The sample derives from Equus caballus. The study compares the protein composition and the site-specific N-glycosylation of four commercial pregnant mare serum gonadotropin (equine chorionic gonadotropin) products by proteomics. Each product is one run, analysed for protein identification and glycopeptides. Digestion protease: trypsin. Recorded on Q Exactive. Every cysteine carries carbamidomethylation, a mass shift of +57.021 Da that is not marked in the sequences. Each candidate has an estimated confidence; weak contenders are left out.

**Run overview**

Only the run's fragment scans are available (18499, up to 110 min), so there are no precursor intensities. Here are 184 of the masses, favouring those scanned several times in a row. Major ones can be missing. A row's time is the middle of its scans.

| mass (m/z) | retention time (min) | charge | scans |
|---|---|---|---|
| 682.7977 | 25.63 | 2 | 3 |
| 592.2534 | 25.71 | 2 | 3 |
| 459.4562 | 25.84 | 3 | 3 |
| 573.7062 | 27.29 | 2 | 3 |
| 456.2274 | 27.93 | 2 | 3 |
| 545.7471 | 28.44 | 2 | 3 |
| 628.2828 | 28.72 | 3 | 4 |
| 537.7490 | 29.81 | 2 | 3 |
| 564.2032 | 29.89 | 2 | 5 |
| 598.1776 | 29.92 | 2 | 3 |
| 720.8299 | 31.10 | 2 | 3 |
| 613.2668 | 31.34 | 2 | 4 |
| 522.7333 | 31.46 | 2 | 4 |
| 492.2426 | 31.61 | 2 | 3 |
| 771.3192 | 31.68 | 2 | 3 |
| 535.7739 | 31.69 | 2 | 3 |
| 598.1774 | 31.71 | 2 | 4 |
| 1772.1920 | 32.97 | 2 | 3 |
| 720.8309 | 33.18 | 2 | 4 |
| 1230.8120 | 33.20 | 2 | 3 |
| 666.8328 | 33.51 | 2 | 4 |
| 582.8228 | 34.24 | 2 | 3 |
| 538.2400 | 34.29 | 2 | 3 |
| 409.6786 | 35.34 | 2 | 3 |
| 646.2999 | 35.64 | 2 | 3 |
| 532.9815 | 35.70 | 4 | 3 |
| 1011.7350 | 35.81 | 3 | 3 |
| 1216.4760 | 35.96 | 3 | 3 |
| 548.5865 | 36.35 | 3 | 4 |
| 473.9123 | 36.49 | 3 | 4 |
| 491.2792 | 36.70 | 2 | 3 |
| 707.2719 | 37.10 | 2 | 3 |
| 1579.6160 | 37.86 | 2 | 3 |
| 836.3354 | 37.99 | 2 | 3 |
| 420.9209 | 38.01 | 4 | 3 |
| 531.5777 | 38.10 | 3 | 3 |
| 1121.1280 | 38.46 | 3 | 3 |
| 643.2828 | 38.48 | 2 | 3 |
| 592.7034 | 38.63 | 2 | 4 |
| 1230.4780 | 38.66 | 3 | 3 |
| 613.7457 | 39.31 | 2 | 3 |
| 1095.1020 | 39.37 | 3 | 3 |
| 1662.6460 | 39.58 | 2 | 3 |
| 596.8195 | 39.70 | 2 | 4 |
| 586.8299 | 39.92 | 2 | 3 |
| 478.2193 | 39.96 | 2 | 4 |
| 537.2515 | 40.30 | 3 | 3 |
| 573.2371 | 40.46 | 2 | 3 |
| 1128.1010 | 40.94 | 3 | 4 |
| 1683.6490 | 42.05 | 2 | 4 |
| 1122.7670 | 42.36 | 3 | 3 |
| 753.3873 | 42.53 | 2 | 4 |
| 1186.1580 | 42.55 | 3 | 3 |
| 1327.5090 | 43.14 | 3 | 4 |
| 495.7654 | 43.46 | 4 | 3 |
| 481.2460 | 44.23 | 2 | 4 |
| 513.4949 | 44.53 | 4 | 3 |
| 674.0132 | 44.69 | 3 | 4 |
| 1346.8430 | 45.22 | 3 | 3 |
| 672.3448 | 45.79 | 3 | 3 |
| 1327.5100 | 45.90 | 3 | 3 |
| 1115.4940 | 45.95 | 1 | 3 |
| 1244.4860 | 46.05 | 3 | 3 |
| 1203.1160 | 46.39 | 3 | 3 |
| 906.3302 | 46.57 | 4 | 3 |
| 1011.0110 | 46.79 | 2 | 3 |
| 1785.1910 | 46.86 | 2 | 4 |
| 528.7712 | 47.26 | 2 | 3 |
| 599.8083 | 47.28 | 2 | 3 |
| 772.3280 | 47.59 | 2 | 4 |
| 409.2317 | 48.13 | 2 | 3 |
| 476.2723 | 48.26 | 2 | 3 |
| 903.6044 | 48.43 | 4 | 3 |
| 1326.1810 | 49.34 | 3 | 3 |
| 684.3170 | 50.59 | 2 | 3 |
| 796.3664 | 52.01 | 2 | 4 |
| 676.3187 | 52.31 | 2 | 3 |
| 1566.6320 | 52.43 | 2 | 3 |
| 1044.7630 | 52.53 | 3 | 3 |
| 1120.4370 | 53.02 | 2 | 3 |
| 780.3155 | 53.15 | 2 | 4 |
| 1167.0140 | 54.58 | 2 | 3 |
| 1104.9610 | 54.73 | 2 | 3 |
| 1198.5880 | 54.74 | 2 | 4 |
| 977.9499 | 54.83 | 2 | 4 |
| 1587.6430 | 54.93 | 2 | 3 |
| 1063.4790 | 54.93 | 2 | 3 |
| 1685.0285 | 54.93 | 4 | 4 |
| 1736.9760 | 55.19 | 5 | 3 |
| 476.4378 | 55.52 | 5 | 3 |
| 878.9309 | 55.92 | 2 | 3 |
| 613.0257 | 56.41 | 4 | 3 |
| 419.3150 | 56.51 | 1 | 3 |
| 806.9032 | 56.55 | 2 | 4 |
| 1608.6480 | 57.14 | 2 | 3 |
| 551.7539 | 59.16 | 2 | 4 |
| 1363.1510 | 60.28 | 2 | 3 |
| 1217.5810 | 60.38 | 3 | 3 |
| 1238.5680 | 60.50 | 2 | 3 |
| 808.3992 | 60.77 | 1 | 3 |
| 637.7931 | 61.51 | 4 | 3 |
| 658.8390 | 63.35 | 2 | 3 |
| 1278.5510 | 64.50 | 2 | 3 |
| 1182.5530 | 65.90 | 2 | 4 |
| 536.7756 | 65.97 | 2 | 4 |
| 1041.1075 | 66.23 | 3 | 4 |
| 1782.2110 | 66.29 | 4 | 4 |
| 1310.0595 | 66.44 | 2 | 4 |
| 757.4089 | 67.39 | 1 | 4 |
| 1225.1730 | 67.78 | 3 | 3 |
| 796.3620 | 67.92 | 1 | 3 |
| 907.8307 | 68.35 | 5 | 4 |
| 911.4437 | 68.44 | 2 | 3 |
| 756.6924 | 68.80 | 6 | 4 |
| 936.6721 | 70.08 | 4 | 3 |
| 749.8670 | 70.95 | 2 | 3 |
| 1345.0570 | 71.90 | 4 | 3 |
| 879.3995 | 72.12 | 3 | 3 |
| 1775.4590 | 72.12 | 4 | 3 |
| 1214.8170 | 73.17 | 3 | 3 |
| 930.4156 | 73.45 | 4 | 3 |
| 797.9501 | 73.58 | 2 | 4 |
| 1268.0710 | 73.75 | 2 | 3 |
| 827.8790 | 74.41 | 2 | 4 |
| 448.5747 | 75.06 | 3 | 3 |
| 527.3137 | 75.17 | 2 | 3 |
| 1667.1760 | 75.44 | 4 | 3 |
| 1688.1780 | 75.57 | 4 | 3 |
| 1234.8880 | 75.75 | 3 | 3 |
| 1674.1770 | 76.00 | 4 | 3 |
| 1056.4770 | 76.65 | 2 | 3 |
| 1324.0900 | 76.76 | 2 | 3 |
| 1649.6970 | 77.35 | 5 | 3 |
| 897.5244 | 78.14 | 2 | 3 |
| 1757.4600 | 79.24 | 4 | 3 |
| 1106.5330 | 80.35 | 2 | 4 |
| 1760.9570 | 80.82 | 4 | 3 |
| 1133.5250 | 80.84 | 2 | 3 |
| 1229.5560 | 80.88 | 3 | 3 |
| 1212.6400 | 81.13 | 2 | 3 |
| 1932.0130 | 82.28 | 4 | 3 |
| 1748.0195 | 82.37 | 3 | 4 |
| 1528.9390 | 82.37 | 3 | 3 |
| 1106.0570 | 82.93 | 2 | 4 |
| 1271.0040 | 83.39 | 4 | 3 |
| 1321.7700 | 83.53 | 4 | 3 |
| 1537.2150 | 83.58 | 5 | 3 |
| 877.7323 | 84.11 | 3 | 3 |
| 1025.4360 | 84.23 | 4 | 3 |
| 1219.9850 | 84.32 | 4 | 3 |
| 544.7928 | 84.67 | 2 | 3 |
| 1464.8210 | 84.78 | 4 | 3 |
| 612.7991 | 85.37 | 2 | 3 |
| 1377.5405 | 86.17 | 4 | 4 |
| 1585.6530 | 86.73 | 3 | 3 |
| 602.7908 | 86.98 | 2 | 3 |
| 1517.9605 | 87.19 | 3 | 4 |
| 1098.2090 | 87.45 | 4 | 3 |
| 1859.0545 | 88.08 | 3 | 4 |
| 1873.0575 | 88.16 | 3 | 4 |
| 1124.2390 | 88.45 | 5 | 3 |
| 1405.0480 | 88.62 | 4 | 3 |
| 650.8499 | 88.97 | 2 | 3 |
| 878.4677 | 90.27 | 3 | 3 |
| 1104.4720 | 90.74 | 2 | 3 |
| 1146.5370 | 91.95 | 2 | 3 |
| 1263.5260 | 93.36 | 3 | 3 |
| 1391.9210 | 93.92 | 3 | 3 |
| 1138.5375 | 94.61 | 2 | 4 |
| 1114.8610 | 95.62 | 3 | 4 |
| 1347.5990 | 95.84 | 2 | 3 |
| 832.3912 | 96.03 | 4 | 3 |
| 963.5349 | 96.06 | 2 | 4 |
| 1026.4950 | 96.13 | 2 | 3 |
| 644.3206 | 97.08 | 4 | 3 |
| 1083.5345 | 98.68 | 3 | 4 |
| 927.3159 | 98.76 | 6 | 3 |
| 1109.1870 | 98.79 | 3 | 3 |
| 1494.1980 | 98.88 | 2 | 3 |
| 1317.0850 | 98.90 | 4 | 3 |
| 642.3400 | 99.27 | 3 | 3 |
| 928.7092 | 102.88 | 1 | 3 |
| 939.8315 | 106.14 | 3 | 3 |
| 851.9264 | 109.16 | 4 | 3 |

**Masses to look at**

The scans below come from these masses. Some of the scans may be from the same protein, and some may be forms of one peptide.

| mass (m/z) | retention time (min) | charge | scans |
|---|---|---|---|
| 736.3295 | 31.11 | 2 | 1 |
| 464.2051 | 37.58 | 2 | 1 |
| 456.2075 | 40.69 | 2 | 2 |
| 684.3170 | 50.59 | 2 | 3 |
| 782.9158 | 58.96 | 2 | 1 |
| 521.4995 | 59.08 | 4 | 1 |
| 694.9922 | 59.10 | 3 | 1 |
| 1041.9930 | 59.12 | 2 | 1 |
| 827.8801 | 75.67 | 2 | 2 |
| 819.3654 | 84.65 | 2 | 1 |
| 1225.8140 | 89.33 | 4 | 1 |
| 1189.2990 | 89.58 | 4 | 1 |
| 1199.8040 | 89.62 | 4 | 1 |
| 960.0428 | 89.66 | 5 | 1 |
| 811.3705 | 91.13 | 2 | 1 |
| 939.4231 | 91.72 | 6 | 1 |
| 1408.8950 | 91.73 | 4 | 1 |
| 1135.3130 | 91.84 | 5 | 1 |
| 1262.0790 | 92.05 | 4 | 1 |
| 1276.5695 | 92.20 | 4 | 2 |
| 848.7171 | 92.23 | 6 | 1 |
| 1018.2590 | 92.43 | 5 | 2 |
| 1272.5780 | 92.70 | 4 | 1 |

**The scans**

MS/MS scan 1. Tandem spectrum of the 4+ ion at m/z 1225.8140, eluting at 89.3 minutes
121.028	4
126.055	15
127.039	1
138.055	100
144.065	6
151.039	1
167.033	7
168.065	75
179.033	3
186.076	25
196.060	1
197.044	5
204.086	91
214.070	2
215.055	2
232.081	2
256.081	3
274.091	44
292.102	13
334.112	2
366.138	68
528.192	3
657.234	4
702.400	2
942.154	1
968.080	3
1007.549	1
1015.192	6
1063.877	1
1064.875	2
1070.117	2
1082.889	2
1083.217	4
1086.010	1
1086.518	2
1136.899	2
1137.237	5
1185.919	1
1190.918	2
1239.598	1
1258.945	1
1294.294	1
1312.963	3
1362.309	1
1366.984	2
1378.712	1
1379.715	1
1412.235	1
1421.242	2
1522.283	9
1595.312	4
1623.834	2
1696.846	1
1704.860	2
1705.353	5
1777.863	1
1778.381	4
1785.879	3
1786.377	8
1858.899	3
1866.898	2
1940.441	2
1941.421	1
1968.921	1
Candidate: no confident match

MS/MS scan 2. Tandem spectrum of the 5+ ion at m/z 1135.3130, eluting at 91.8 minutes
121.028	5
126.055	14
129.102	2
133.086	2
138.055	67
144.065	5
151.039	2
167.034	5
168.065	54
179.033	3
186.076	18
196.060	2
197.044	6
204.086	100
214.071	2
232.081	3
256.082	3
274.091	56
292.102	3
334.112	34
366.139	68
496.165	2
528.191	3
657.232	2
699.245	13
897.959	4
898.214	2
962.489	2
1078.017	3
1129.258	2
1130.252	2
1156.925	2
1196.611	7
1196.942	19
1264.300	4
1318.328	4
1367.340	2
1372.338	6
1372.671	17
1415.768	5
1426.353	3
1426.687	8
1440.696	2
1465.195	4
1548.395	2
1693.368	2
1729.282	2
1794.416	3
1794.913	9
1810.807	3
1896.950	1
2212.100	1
Candidate: not identified

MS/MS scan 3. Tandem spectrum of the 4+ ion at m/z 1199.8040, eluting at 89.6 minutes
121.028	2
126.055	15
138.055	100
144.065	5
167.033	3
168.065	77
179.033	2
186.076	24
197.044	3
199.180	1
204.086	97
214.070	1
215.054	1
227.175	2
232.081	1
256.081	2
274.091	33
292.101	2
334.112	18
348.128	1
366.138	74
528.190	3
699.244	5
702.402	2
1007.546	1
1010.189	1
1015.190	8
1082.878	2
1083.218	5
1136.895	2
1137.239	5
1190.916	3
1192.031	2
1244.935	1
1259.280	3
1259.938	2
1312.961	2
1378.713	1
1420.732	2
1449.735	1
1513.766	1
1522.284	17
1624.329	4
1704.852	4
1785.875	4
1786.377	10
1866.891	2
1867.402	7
Candidate: none found

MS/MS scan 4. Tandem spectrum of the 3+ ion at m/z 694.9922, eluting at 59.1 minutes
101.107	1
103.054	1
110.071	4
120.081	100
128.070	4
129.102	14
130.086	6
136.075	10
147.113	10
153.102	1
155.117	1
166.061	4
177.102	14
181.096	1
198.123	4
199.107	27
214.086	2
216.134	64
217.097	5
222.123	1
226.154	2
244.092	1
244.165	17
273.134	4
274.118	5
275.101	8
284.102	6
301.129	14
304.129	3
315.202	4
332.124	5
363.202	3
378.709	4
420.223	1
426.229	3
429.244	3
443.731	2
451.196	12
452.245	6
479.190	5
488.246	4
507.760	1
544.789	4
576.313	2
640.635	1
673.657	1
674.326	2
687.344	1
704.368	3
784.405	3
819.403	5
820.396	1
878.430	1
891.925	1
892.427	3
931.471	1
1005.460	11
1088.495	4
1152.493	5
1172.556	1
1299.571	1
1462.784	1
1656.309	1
Candidate: YHKQNLFM[Oxidation]GEDQFNAPK
Match probability: 99%
Peak assignments: 101.107 -> Imm-K | 110.071 -> Imm-H | 120.081 -> Imm-F | 129.102 -> y1-H2O | 130.086 -> y1-NH3 | 136.075 -> Imm-Y | 147.113 -> y1 | 226.154 -> y2-H2O | 244.092 -> internal DQ | 244.165 -> y2 | 273.134 -> a2 | 301.129 -> b2 | 315.202 -> y3 | 429.244 -> y4 | 576.313 -> y5 | 640.635 -> y16(3+) | 673.657 -> prec-CH4SO(3+) | 687.344 -> y6-NH3 | 704.368 -> y6 | 784.405 -> b6 | 819.403 -> y7 | 891.925 -> y15(2+) | 931.471 -> b7 | 1005.460 -> y9 | 1088.495 -> y10-CH4SO | 1152.493 -> y10 | 1299.571 -> y11

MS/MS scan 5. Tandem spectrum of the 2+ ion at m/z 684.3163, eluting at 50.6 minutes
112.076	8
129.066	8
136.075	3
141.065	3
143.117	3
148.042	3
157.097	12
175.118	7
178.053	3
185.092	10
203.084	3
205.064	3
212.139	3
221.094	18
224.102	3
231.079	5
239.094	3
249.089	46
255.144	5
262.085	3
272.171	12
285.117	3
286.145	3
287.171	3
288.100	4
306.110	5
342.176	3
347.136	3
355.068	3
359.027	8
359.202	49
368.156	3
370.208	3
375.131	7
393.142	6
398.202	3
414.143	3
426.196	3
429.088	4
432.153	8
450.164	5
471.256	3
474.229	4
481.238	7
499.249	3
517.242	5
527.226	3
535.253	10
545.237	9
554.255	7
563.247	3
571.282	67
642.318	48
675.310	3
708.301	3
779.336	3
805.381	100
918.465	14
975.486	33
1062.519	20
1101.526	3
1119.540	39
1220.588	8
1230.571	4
Candidate: M[Oxidation]TGSGIYAPDSPR
Match probability: 99%
Peak assignments: 136.075 -> Imm-Y | 175.118 -> y1 | 185.092 -> b2-CH4SO | 221.094 -> a2 | 231.079 -> b2-H2O | 249.089 -> b2 | 255.144 -> y2-NH3 | 272.171 -> y2 | 288.100 -> b3-H2O | 306.110 -> b3 | 342.176 -> y3-NH3 | 359.202 -> y3 | 375.131 -> b4-H2O | 393.142 -> b4 | 432.153 -> b5-H2O | 450.164 -> b5 | 474.229 -> y4 | 499.249 -> b6-CH4SO | 535.253 -> a6 | 545.237 -> b6-H2O | 554.255 -> y5-NH3 | 563.247 -> b6 | 571.282 -> y5 | 642.318 -> y6 | 675.310 -> prec-H2O(2+) | 708.301 -> b7-H2O | 779.336 -> b8-H2O | 805.381 -> y7 | 918.465 -> y8 | 975.486 -> y9 | 1062.519 -> y10 | 1101.526 -> y11-H2O | 1119.540 -> y11 | 1220.588 -> y12

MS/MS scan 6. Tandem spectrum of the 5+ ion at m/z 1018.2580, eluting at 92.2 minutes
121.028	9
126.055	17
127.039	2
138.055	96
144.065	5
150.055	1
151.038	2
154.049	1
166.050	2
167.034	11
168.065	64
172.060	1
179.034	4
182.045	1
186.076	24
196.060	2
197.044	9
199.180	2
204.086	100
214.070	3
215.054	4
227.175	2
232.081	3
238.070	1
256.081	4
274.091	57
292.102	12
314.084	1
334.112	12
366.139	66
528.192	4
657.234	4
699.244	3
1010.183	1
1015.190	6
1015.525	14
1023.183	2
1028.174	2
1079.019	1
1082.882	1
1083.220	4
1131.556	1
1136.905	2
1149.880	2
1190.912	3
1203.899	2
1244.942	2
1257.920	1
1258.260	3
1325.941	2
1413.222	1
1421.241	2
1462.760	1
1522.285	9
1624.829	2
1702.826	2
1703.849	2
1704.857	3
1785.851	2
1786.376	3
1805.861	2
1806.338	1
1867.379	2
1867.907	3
Candidate: no reliable match

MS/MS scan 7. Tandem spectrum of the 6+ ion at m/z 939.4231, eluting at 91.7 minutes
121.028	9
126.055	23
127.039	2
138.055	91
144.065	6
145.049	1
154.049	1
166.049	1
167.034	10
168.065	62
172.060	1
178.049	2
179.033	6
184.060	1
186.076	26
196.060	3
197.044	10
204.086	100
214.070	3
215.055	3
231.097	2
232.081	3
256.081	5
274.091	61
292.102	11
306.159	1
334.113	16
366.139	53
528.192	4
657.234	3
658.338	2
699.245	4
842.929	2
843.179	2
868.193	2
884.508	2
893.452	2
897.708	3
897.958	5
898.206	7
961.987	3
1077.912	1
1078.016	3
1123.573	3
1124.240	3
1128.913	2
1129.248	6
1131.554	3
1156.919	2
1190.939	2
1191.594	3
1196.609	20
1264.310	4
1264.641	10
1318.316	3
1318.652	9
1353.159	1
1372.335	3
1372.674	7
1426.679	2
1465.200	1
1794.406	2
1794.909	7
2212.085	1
Candidate: no confident match

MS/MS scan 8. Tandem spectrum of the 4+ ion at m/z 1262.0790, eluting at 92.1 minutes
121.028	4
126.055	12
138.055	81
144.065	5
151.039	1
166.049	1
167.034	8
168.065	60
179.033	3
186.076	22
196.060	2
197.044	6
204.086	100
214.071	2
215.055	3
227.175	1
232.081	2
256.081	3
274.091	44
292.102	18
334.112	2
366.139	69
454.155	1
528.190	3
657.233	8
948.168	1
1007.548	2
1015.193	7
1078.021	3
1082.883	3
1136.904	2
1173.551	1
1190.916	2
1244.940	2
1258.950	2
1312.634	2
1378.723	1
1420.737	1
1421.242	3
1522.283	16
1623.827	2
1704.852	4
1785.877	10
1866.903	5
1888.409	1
Candidate: unidentified

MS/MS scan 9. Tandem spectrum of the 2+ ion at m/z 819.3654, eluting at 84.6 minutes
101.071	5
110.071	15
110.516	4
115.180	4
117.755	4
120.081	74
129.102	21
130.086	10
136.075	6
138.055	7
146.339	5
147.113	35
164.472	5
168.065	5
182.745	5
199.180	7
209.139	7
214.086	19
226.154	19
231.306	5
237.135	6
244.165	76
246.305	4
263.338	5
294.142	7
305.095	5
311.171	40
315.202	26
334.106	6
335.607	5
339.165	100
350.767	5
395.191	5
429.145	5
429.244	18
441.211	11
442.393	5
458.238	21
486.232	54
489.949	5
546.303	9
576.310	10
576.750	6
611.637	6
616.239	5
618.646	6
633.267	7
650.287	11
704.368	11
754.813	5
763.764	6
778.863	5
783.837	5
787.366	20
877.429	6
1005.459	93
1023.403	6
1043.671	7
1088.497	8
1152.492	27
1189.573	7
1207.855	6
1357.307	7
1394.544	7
Relative to scan 4, this peptide measures about 445.24 Da lighter. Recurring here: that scan's y1, y2, y3, y4, y5, y6, y9 and y10. Shifted by that mass: that scan's b6 to 339.165 (b3 here), b7 to 486.232 (b4 here).
Candidate: [Gln->pyro-Glu]-QNLFM[Oxidation]GEDQFNAPK
Match probability: 99%
Peak assignments: 101.071 -> Imm-Q | 120.081 -> Imm-F | 129.102 -> y1-H2O | 130.086 -> y1-NH3 | 147.113 -> y1 | 226.154 -> y2-H2O | 244.165 -> y2 | 311.171 -> a3 | 315.202 -> y3 | 334.106 -> internal M[Oxidation]GE | 339.165 -> b3 | 429.244 -> y4 | 458.238 -> a4 | 486.232 -> b4 | 576.310 -> y5 | 576.750 -> y10(2+) | 616.239 -> b5-NH3 | 633.267 -> b5 | 650.287 -> y11(2+) | 704.368 -> y6 | 787.366 -> prec-CH4SO(2+) | 1005.459 -> y9 | 1088.497 -> y10-CH4SO | 1152.492 -> y10

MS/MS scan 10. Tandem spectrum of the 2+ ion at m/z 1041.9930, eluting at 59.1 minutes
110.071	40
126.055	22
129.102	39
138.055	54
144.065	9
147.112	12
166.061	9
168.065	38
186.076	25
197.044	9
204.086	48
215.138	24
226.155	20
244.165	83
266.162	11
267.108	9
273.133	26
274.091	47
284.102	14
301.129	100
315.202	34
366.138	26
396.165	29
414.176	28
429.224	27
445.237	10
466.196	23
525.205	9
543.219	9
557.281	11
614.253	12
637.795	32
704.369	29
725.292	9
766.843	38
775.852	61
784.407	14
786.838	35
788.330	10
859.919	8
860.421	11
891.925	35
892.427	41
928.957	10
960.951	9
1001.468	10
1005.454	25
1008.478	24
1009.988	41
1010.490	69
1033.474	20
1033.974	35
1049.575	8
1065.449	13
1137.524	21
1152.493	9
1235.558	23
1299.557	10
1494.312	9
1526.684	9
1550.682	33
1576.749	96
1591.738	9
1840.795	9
The same neutral mass as scan 4, in a different charge state and at about the same time. The peaks in common include scan 4's y1, y2, y3, y6, y9, y10, y11 and y15(2+).
Candidate: YHKQNLFM[Oxidation]GEDQFNAPK
Match probability: 99%
Peak assignments: 110.071 -> Imm-H | 129.102 -> y1-H2O | 147.112 -> y1 | 226.155 -> y2-H2O | 244.165 -> y2 | 273.133 -> a2 | 301.129 -> b2 | 315.202 -> y3 | 429.224 -> b3 | 557.281 -> b4 | 704.369 -> y6 | 784.407 -> b6 | 891.925 -> y15(2+) | 892.427 -> y15(2+) 13C | 1005.454 -> y9 | 1009.988 -> prec-CH4SO(2+) | 1010.490 -> prec-CH4SO(2+) 13C | 1033.474 -> prec-NH3(2+) | 1033.974 -> prec-NH3(2+) 13C | 1152.493 -> y10 | 1235.558 -> y11-CH4SO | 1299.557 -> y11 | 1526.684 -> y13

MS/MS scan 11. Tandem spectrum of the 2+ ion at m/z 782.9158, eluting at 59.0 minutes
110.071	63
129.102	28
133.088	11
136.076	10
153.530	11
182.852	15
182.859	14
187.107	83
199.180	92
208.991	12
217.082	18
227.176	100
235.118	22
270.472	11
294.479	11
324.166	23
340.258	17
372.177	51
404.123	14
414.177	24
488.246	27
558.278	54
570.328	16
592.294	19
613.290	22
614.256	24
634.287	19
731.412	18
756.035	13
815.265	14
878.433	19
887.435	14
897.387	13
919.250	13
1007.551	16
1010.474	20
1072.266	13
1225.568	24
Candidate: LLLSQLDSHPHHPA
Match probability: 99%
Peak assignments: 110.071 -> Imm-H | 187.107 -> y2 | 199.180 -> a2 | 227.176 -> b2 | 235.118 -> internal HP | 324.166 -> y3 | 340.258 -> b3 | 372.177 -> internal HPH | 558.278 -> y5 | 613.290 -> y11(2+) | 897.387 -> y8 | 1007.551 -> b9 | 1010.474 -> y9 | 1225.568 -> y11

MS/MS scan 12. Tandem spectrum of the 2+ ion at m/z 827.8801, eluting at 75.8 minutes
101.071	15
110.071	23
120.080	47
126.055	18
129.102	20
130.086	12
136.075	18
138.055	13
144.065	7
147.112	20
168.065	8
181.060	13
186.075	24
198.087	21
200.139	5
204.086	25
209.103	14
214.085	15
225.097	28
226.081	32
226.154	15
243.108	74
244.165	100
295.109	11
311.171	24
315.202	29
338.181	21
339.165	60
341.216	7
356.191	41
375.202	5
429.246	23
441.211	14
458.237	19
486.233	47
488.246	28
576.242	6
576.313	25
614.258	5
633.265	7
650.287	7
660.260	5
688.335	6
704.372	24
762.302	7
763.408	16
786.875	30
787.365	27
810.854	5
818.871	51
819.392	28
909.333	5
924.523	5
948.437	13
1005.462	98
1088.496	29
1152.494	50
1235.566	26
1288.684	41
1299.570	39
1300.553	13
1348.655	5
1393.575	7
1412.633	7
Compared with scan 9, this peptide measures about 17.03 Da heavier. Recurring here: that scan's y1, y2, y3, y4, y5, y6, y9 and y10. Shifted by that mass: that scan's b3 to 356.191, b5 to 650.287.
Candidate: QNLFM[Oxidation]GEDQFNAPK
Match probability: 99%
Peak assignments: 101.071 -> a1 | 120.080 -> Imm-F | 129.102 -> y1-H2O | 130.086 -> y1-NH3 | 147.112 -> y1 | 225.097 -> b2-H2O | 226.081 -> b2-NH3 | 226.154 -> y2-H2O | 243.108 -> b2 | 244.165 -> y2 | 295.109 -> internal FM[Oxidation] | 315.202 -> y3 | 338.181 -> b3-H2O | 339.165 -> b3-NH3 | 356.191 -> b3 | 375.202 -> internal NLF | 429.246 -> y4 | 486.233 -> b4-NH3 | 576.313 -> y5 | 633.265 -> b5-NH3 | 650.287 -> b5 | 704.372 -> y6 | 818.871 -> prec-H2O(2+) | 819.392 -> y7 | 948.437 -> y8 | 1005.462 -> y9 | 1088.496 -> y10-CH4SO | 1152.494 -> y10 | 1235.566 -> y11-CH4SO | 1299.570 -> y11 | 1348.655 -> y12-CH4SO | 1393.575 -> b12-H2O | 1412.633 -> y12

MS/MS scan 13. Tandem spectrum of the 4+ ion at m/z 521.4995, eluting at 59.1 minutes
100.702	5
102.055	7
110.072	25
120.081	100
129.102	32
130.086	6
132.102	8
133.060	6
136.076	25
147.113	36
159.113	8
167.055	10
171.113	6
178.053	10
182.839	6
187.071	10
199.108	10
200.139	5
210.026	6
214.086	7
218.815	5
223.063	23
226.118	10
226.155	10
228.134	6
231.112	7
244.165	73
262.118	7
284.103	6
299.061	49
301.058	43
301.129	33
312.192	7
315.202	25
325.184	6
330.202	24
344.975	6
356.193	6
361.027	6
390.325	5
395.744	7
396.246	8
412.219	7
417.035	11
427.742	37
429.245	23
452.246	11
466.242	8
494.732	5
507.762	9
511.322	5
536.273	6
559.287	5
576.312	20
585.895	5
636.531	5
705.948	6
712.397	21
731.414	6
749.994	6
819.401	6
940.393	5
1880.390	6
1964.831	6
The same neutral mass as scan 10, in a different charge state and at about the same time. The peaks in common include scan 10's b2, y1, y2 and y3.
Candidate: YHKQNLFM[Oxidation]GEDQFNAPK
Match probability: 99%
Peak assignments: 102.055 -> Imm-E | 110.072 -> Imm-H | 120.081 -> Imm-F | 129.102 -> y1-H2O | 130.086 -> y1-NH3 | 136.076 -> Imm-Y | 147.113 -> y1 | 187.071 -> internal GE | 200.139 -> internal NL-CO | 226.155 -> y2-H2O | 228.134 -> internal NL | 244.165 -> y2 | 262.118 -> internal FN | 301.129 -> b2 | 315.202 -> y3 | 356.193 -> internal QNL | 412.219 -> y4-NH3 | 429.245 -> y4 | 466.242 -> b7(2+) | 559.287 -> y5-NH3 | 576.312 -> y5 | 819.401 -> y7

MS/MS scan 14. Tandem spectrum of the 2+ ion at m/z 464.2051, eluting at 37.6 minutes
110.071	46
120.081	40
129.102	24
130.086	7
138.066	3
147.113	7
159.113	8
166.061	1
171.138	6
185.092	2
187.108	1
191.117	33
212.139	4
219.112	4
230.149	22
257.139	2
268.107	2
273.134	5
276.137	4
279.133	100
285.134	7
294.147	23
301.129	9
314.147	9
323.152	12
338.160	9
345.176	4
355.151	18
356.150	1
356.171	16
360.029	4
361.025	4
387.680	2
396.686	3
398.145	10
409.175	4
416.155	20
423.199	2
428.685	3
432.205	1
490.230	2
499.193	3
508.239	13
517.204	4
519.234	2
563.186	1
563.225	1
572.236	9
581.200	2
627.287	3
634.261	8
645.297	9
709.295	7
Candidate: AFHYDM[Oxidation]K
Match probability: 99%
Peak assignments: 110.071 -> Imm-H | 120.081 -> Imm-F | 129.102 -> y1-H2O | 130.086 -> y1-NH3 | 147.113 -> y1 | 191.117 -> a2 | 219.112 -> b2 | 230.149 -> y2-CH4SO | 257.139 -> internal FH-CO | 273.134 -> internal HY-CO | 276.137 -> y2-H2O | 285.134 -> internal FH | 294.147 -> y2 | 301.129 -> internal HY | 323.152 -> y5-CH4SO(2+) | 338.160 -> b3-H2O | 345.176 -> y3-CH4SO | 355.151 -> y5(2+) | 356.171 -> b3 | 396.686 -> y6-CH4SO(2+) | 409.175 -> y3 | 416.155 -> internal HYD | 428.685 -> y6(2+) | 432.205 -> prec-CH4SO(2+) | 508.239 -> y4-CH4SO | 519.234 -> b4 | 563.225 -> internal FHYD | 572.236 -> y4 | 634.261 -> b5 | 645.297 -> y5-CH4SO | 709.295 -> y5

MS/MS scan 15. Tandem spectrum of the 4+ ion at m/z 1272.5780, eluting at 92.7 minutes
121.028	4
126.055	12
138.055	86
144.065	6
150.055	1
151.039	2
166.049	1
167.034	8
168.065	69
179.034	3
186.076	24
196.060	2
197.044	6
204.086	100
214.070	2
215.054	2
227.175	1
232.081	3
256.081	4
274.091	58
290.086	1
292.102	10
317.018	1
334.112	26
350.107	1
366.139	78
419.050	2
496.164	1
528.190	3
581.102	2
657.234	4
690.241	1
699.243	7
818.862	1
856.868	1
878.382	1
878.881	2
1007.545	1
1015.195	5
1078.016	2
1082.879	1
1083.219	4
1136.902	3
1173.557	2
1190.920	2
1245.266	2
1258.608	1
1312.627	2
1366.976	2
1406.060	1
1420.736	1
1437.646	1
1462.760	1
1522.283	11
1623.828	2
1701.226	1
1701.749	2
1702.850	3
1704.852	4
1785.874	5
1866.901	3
Candidate: unidentified

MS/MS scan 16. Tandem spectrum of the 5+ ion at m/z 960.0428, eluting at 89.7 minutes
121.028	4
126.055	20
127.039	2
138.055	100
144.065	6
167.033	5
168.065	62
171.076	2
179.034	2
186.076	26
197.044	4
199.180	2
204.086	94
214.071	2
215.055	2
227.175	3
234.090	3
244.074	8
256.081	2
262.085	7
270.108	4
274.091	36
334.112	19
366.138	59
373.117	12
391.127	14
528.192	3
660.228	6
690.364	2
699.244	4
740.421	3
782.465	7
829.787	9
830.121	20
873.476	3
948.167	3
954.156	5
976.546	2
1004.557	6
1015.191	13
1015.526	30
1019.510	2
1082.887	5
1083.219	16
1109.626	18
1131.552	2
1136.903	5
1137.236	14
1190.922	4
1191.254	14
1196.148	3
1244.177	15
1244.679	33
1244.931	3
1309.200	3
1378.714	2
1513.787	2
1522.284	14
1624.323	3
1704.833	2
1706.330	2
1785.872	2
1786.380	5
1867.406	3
Candidate: no peptide assigned

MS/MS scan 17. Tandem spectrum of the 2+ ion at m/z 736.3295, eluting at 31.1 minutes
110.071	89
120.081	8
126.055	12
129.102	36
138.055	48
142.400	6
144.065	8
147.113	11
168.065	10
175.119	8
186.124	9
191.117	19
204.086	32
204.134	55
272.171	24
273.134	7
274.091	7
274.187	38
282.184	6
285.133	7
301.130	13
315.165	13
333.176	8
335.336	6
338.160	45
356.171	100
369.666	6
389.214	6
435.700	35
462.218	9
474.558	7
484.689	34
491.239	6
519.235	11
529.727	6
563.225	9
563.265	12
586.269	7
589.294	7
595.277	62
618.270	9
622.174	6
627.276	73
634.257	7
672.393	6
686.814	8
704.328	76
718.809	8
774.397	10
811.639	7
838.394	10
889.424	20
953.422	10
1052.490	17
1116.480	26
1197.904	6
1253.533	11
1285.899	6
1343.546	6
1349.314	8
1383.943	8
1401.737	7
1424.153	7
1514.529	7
Relative to scan 14, the neutral mass is about 544.25 Da heavier. Shared peaks include scan 14's b3, b4, b5 and y1. Moved by the same mass, divided by the ion's charge: scan 14's y2 to 838.394 (y7 here), y3 to 953.422 (y8 here), y4 to 1116.480 (y9 here), y5 to 1253.533 (y10 here), y5(2+) to 627.276 (y10(2+) here).
Candidate: AFHYDM[Oxidation]KTEEGK
Match probability: 99%
Peak assignments: 110.071 -> Imm-H | 120.081 -> Imm-F | 129.102 -> y1-H2O | 147.113 -> y1 | 186.124 -> y2-H2O | 191.117 -> a2 | 204.134 -> y2 | 273.134 -> internal HY-CO | 285.133 -> internal FH | 301.130 -> internal HY | 315.165 -> y3-H2O | 333.176 -> y3 | 338.160 -> b3-H2O | 356.171 -> b3 | 462.218 -> y4 | 491.239 -> a4 | 519.235 -> b4 | 563.225 -> internal FHYD | 563.265 -> y5 | 595.277 -> y10-CH4SO(2+) | 618.270 -> y10-H2O(2+) | 627.276 -> y10(2+) | 634.257 -> b5 | 704.328 -> prec-CH4SO(2+) | 774.397 -> y7-CH4SO | 838.394 -> y7 | 889.424 -> y8-CH4SO | 953.422 -> y8 | 1052.490 -> y9-CH4SO | 1116.480 -> y9 | 1253.533 -> y10

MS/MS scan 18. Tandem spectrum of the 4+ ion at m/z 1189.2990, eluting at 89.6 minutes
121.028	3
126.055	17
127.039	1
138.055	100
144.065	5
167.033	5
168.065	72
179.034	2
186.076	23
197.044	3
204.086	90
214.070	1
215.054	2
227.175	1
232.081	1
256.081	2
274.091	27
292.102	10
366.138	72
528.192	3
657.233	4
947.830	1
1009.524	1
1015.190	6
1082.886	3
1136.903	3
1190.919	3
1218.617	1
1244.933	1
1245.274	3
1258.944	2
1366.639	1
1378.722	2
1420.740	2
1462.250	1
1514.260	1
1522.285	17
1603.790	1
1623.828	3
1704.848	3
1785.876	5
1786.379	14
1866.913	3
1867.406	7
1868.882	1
Candidate: none found

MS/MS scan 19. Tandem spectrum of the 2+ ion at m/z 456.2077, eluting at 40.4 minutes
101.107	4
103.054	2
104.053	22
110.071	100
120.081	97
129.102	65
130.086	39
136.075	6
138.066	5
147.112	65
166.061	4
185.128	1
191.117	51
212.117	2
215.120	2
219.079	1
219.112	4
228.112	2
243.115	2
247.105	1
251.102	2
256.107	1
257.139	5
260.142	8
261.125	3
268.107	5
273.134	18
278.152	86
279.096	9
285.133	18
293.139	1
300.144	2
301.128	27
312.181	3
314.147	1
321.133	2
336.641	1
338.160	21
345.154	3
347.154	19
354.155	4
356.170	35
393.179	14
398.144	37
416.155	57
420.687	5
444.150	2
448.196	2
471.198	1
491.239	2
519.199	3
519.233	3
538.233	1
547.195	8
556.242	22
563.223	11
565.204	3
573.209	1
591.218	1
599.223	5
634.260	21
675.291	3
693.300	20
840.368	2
Relative to scan 14, the neutral mass is about 15.99 Da lighter. Shared peaks include that scan's b2, b3, b4, b5 and y1. Moved by the same mass, divided by the ion's charge: scan 14's y2 to 278.152, y3 to 393.179, y4 to 556.242, y5 to 693.300, y5(2+) to 347.154.
Candidate: AFHYDMK
Match probability: 99%
Peak assignments: 101.107 -> Imm-K | 104.053 -> Imm-M | 110.071 -> Imm-H | 120.081 -> Imm-F | 129.102 -> y1-H2O | 130.086 -> y1-NH3 | 136.075 -> Imm-Y | 147.112 -> y1 | 191.117 -> a2 | 219.112 -> b2 | 251.102 -> internal YD-CO | 257.139 -> internal FH-CO | 260.142 -> y2-H2O | 261.125 -> y2-NH3 | 273.134 -> internal HY-CO | 278.152 -> y2 | 279.096 -> internal YD | 285.133 -> internal FH | 301.128 -> internal HY | 338.160 -> b3-H2O | 347.154 -> y5(2+) | 356.170 -> b3 | 393.179 -> y3 | 416.155 -> internal HYD | 420.687 -> y6(2+) | 448.196 -> internal FHY | 491.239 -> a4 | 519.233 -> b4 | 538.233 -> y4-H2O | 547.195 -> internal HYDM | 556.242 -> y4 | 563.223 -> internal FHYD | 634.260 -> b5 | 675.291 -> y5-H2O | 693.300 -> y5 | 840.368 -> y6

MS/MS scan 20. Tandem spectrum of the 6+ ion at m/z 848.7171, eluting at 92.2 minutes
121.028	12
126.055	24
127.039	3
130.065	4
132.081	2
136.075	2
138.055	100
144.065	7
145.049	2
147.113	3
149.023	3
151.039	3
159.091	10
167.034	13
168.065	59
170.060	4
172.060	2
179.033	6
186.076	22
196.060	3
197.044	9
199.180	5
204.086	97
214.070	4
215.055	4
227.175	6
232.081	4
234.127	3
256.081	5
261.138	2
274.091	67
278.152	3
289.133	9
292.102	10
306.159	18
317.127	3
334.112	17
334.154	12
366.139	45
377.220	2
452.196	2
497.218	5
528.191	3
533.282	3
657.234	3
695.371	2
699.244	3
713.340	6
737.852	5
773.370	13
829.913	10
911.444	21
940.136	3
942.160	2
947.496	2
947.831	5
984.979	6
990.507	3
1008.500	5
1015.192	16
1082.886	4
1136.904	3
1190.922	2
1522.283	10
Candidate: no reliable match

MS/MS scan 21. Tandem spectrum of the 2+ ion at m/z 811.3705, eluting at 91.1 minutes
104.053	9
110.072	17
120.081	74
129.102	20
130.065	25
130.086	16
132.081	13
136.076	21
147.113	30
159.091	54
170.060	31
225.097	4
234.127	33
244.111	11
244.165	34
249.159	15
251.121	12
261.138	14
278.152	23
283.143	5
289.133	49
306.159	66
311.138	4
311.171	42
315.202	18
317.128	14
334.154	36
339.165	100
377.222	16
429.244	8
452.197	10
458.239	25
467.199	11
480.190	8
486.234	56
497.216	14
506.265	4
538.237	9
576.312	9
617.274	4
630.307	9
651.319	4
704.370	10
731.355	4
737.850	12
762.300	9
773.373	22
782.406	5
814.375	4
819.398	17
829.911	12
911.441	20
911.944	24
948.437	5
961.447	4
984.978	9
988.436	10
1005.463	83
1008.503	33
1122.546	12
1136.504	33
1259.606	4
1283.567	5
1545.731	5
Compared with scan 9, the neutral mass is about 15.99 Da lighter. The peaks in common include that scan's b4, y1, y2, y3, y4, y5, y6 and y9. Shifted by that mass: scan 9's b5 to 617.274, y10 to 1136.504.
Candidate: [Gln->pyro-Glu]-QNLFMGEDQFNAPK
Match probability: 99%
Peak assignments: 104.053 -> Imm-M | 120.081 -> Imm-F | 129.102 -> y1-H2O | 130.086 -> y1-NH3 | 147.113 -> y1 | 244.165 -> y2 | 311.171 -> a3 | 315.202 -> y3 | 339.165 -> b3 | 429.244 -> y4 | 458.239 -> a4 | 486.234 -> b4 | 576.312 -> y5 | 617.274 -> b5 | 704.370 -> y6 | 819.398 -> y7 | 948.437 -> y8 | 988.436 -> y9-NH3 | 1005.463 -> y9 | 1136.504 -> y10 | 1283.567 -> y11

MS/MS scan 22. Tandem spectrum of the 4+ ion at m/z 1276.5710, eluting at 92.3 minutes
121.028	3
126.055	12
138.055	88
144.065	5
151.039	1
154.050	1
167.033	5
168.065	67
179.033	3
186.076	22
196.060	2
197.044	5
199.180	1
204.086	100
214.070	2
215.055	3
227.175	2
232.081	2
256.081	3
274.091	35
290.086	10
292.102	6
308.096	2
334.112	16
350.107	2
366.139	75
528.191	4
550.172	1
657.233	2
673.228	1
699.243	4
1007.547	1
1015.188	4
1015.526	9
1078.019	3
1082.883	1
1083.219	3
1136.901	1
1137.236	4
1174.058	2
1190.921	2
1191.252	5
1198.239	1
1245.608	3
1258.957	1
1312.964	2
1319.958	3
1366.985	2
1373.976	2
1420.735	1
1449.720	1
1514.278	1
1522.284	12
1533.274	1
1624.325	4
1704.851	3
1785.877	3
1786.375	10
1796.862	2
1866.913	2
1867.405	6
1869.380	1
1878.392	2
Candidate: no reliable match

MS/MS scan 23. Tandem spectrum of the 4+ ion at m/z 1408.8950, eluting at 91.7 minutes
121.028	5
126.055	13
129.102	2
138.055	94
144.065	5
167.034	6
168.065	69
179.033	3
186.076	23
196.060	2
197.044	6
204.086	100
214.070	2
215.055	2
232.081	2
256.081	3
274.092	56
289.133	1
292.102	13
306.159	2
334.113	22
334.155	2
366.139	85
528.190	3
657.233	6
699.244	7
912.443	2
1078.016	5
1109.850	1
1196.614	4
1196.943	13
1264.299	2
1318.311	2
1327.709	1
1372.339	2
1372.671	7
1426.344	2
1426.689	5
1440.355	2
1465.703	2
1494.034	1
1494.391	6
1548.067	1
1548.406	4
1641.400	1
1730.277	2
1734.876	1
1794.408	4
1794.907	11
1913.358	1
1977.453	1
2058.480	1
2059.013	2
Candidate: unidentified

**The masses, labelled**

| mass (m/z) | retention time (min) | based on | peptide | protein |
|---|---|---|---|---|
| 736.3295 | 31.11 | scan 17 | AFHYDM[Oxidation]KTEEGK | VNN1 |
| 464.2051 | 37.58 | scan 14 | AFHYDM[Oxidation]K | VNN1 |
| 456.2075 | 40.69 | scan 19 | AFHYDMK | VNN1 |
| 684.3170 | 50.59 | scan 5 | M[Oxidation]TGSGIYAPDSPR | VNN1 |
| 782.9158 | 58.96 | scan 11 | LLLSQLDSHPHHPA | VNN1 |
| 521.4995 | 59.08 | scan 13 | YHKQNLFM[Oxidation]GEDQFNAPK | VNN1 |
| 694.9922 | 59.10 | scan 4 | YHKQNLFM[Oxidation]GEDQFNAPK | VNN1 |
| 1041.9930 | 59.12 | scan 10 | YHKQNLFM[Oxidation]GEDQFNAPK | VNN1 |
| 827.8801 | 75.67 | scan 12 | QNLFM[Oxidation]GEDQFNAPK | VNN1 |
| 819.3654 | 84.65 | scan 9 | [Gln->pyro-Glu]-QNLFM[Oxidation]GEDQFNAPK | VNN1 |
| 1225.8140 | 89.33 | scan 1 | no label | - |
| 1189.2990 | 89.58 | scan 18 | no label | - |
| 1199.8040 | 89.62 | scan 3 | no label | - |
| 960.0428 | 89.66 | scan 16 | no label | - |
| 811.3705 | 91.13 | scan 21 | [Gln->pyro-Glu]-QNLFMGEDQFNAPK | VNN1 |
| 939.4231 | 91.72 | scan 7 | no label | - |
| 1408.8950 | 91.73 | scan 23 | no label | - |
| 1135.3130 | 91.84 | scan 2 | no label | - |
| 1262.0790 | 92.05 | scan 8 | no label | - |
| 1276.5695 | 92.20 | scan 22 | no label | - |
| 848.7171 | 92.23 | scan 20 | no label | - |
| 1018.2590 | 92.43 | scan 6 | no label | - |
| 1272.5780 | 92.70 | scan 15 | no label | - |

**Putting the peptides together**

- Scans 4, 5, 9, 10, 11, 12, 13, 14, 17, 19 and 21: 6 peptides of Pantetheinase (VNN1, F6Z129). These scans cover residues 177-193 and 275-313 of its 516 residues.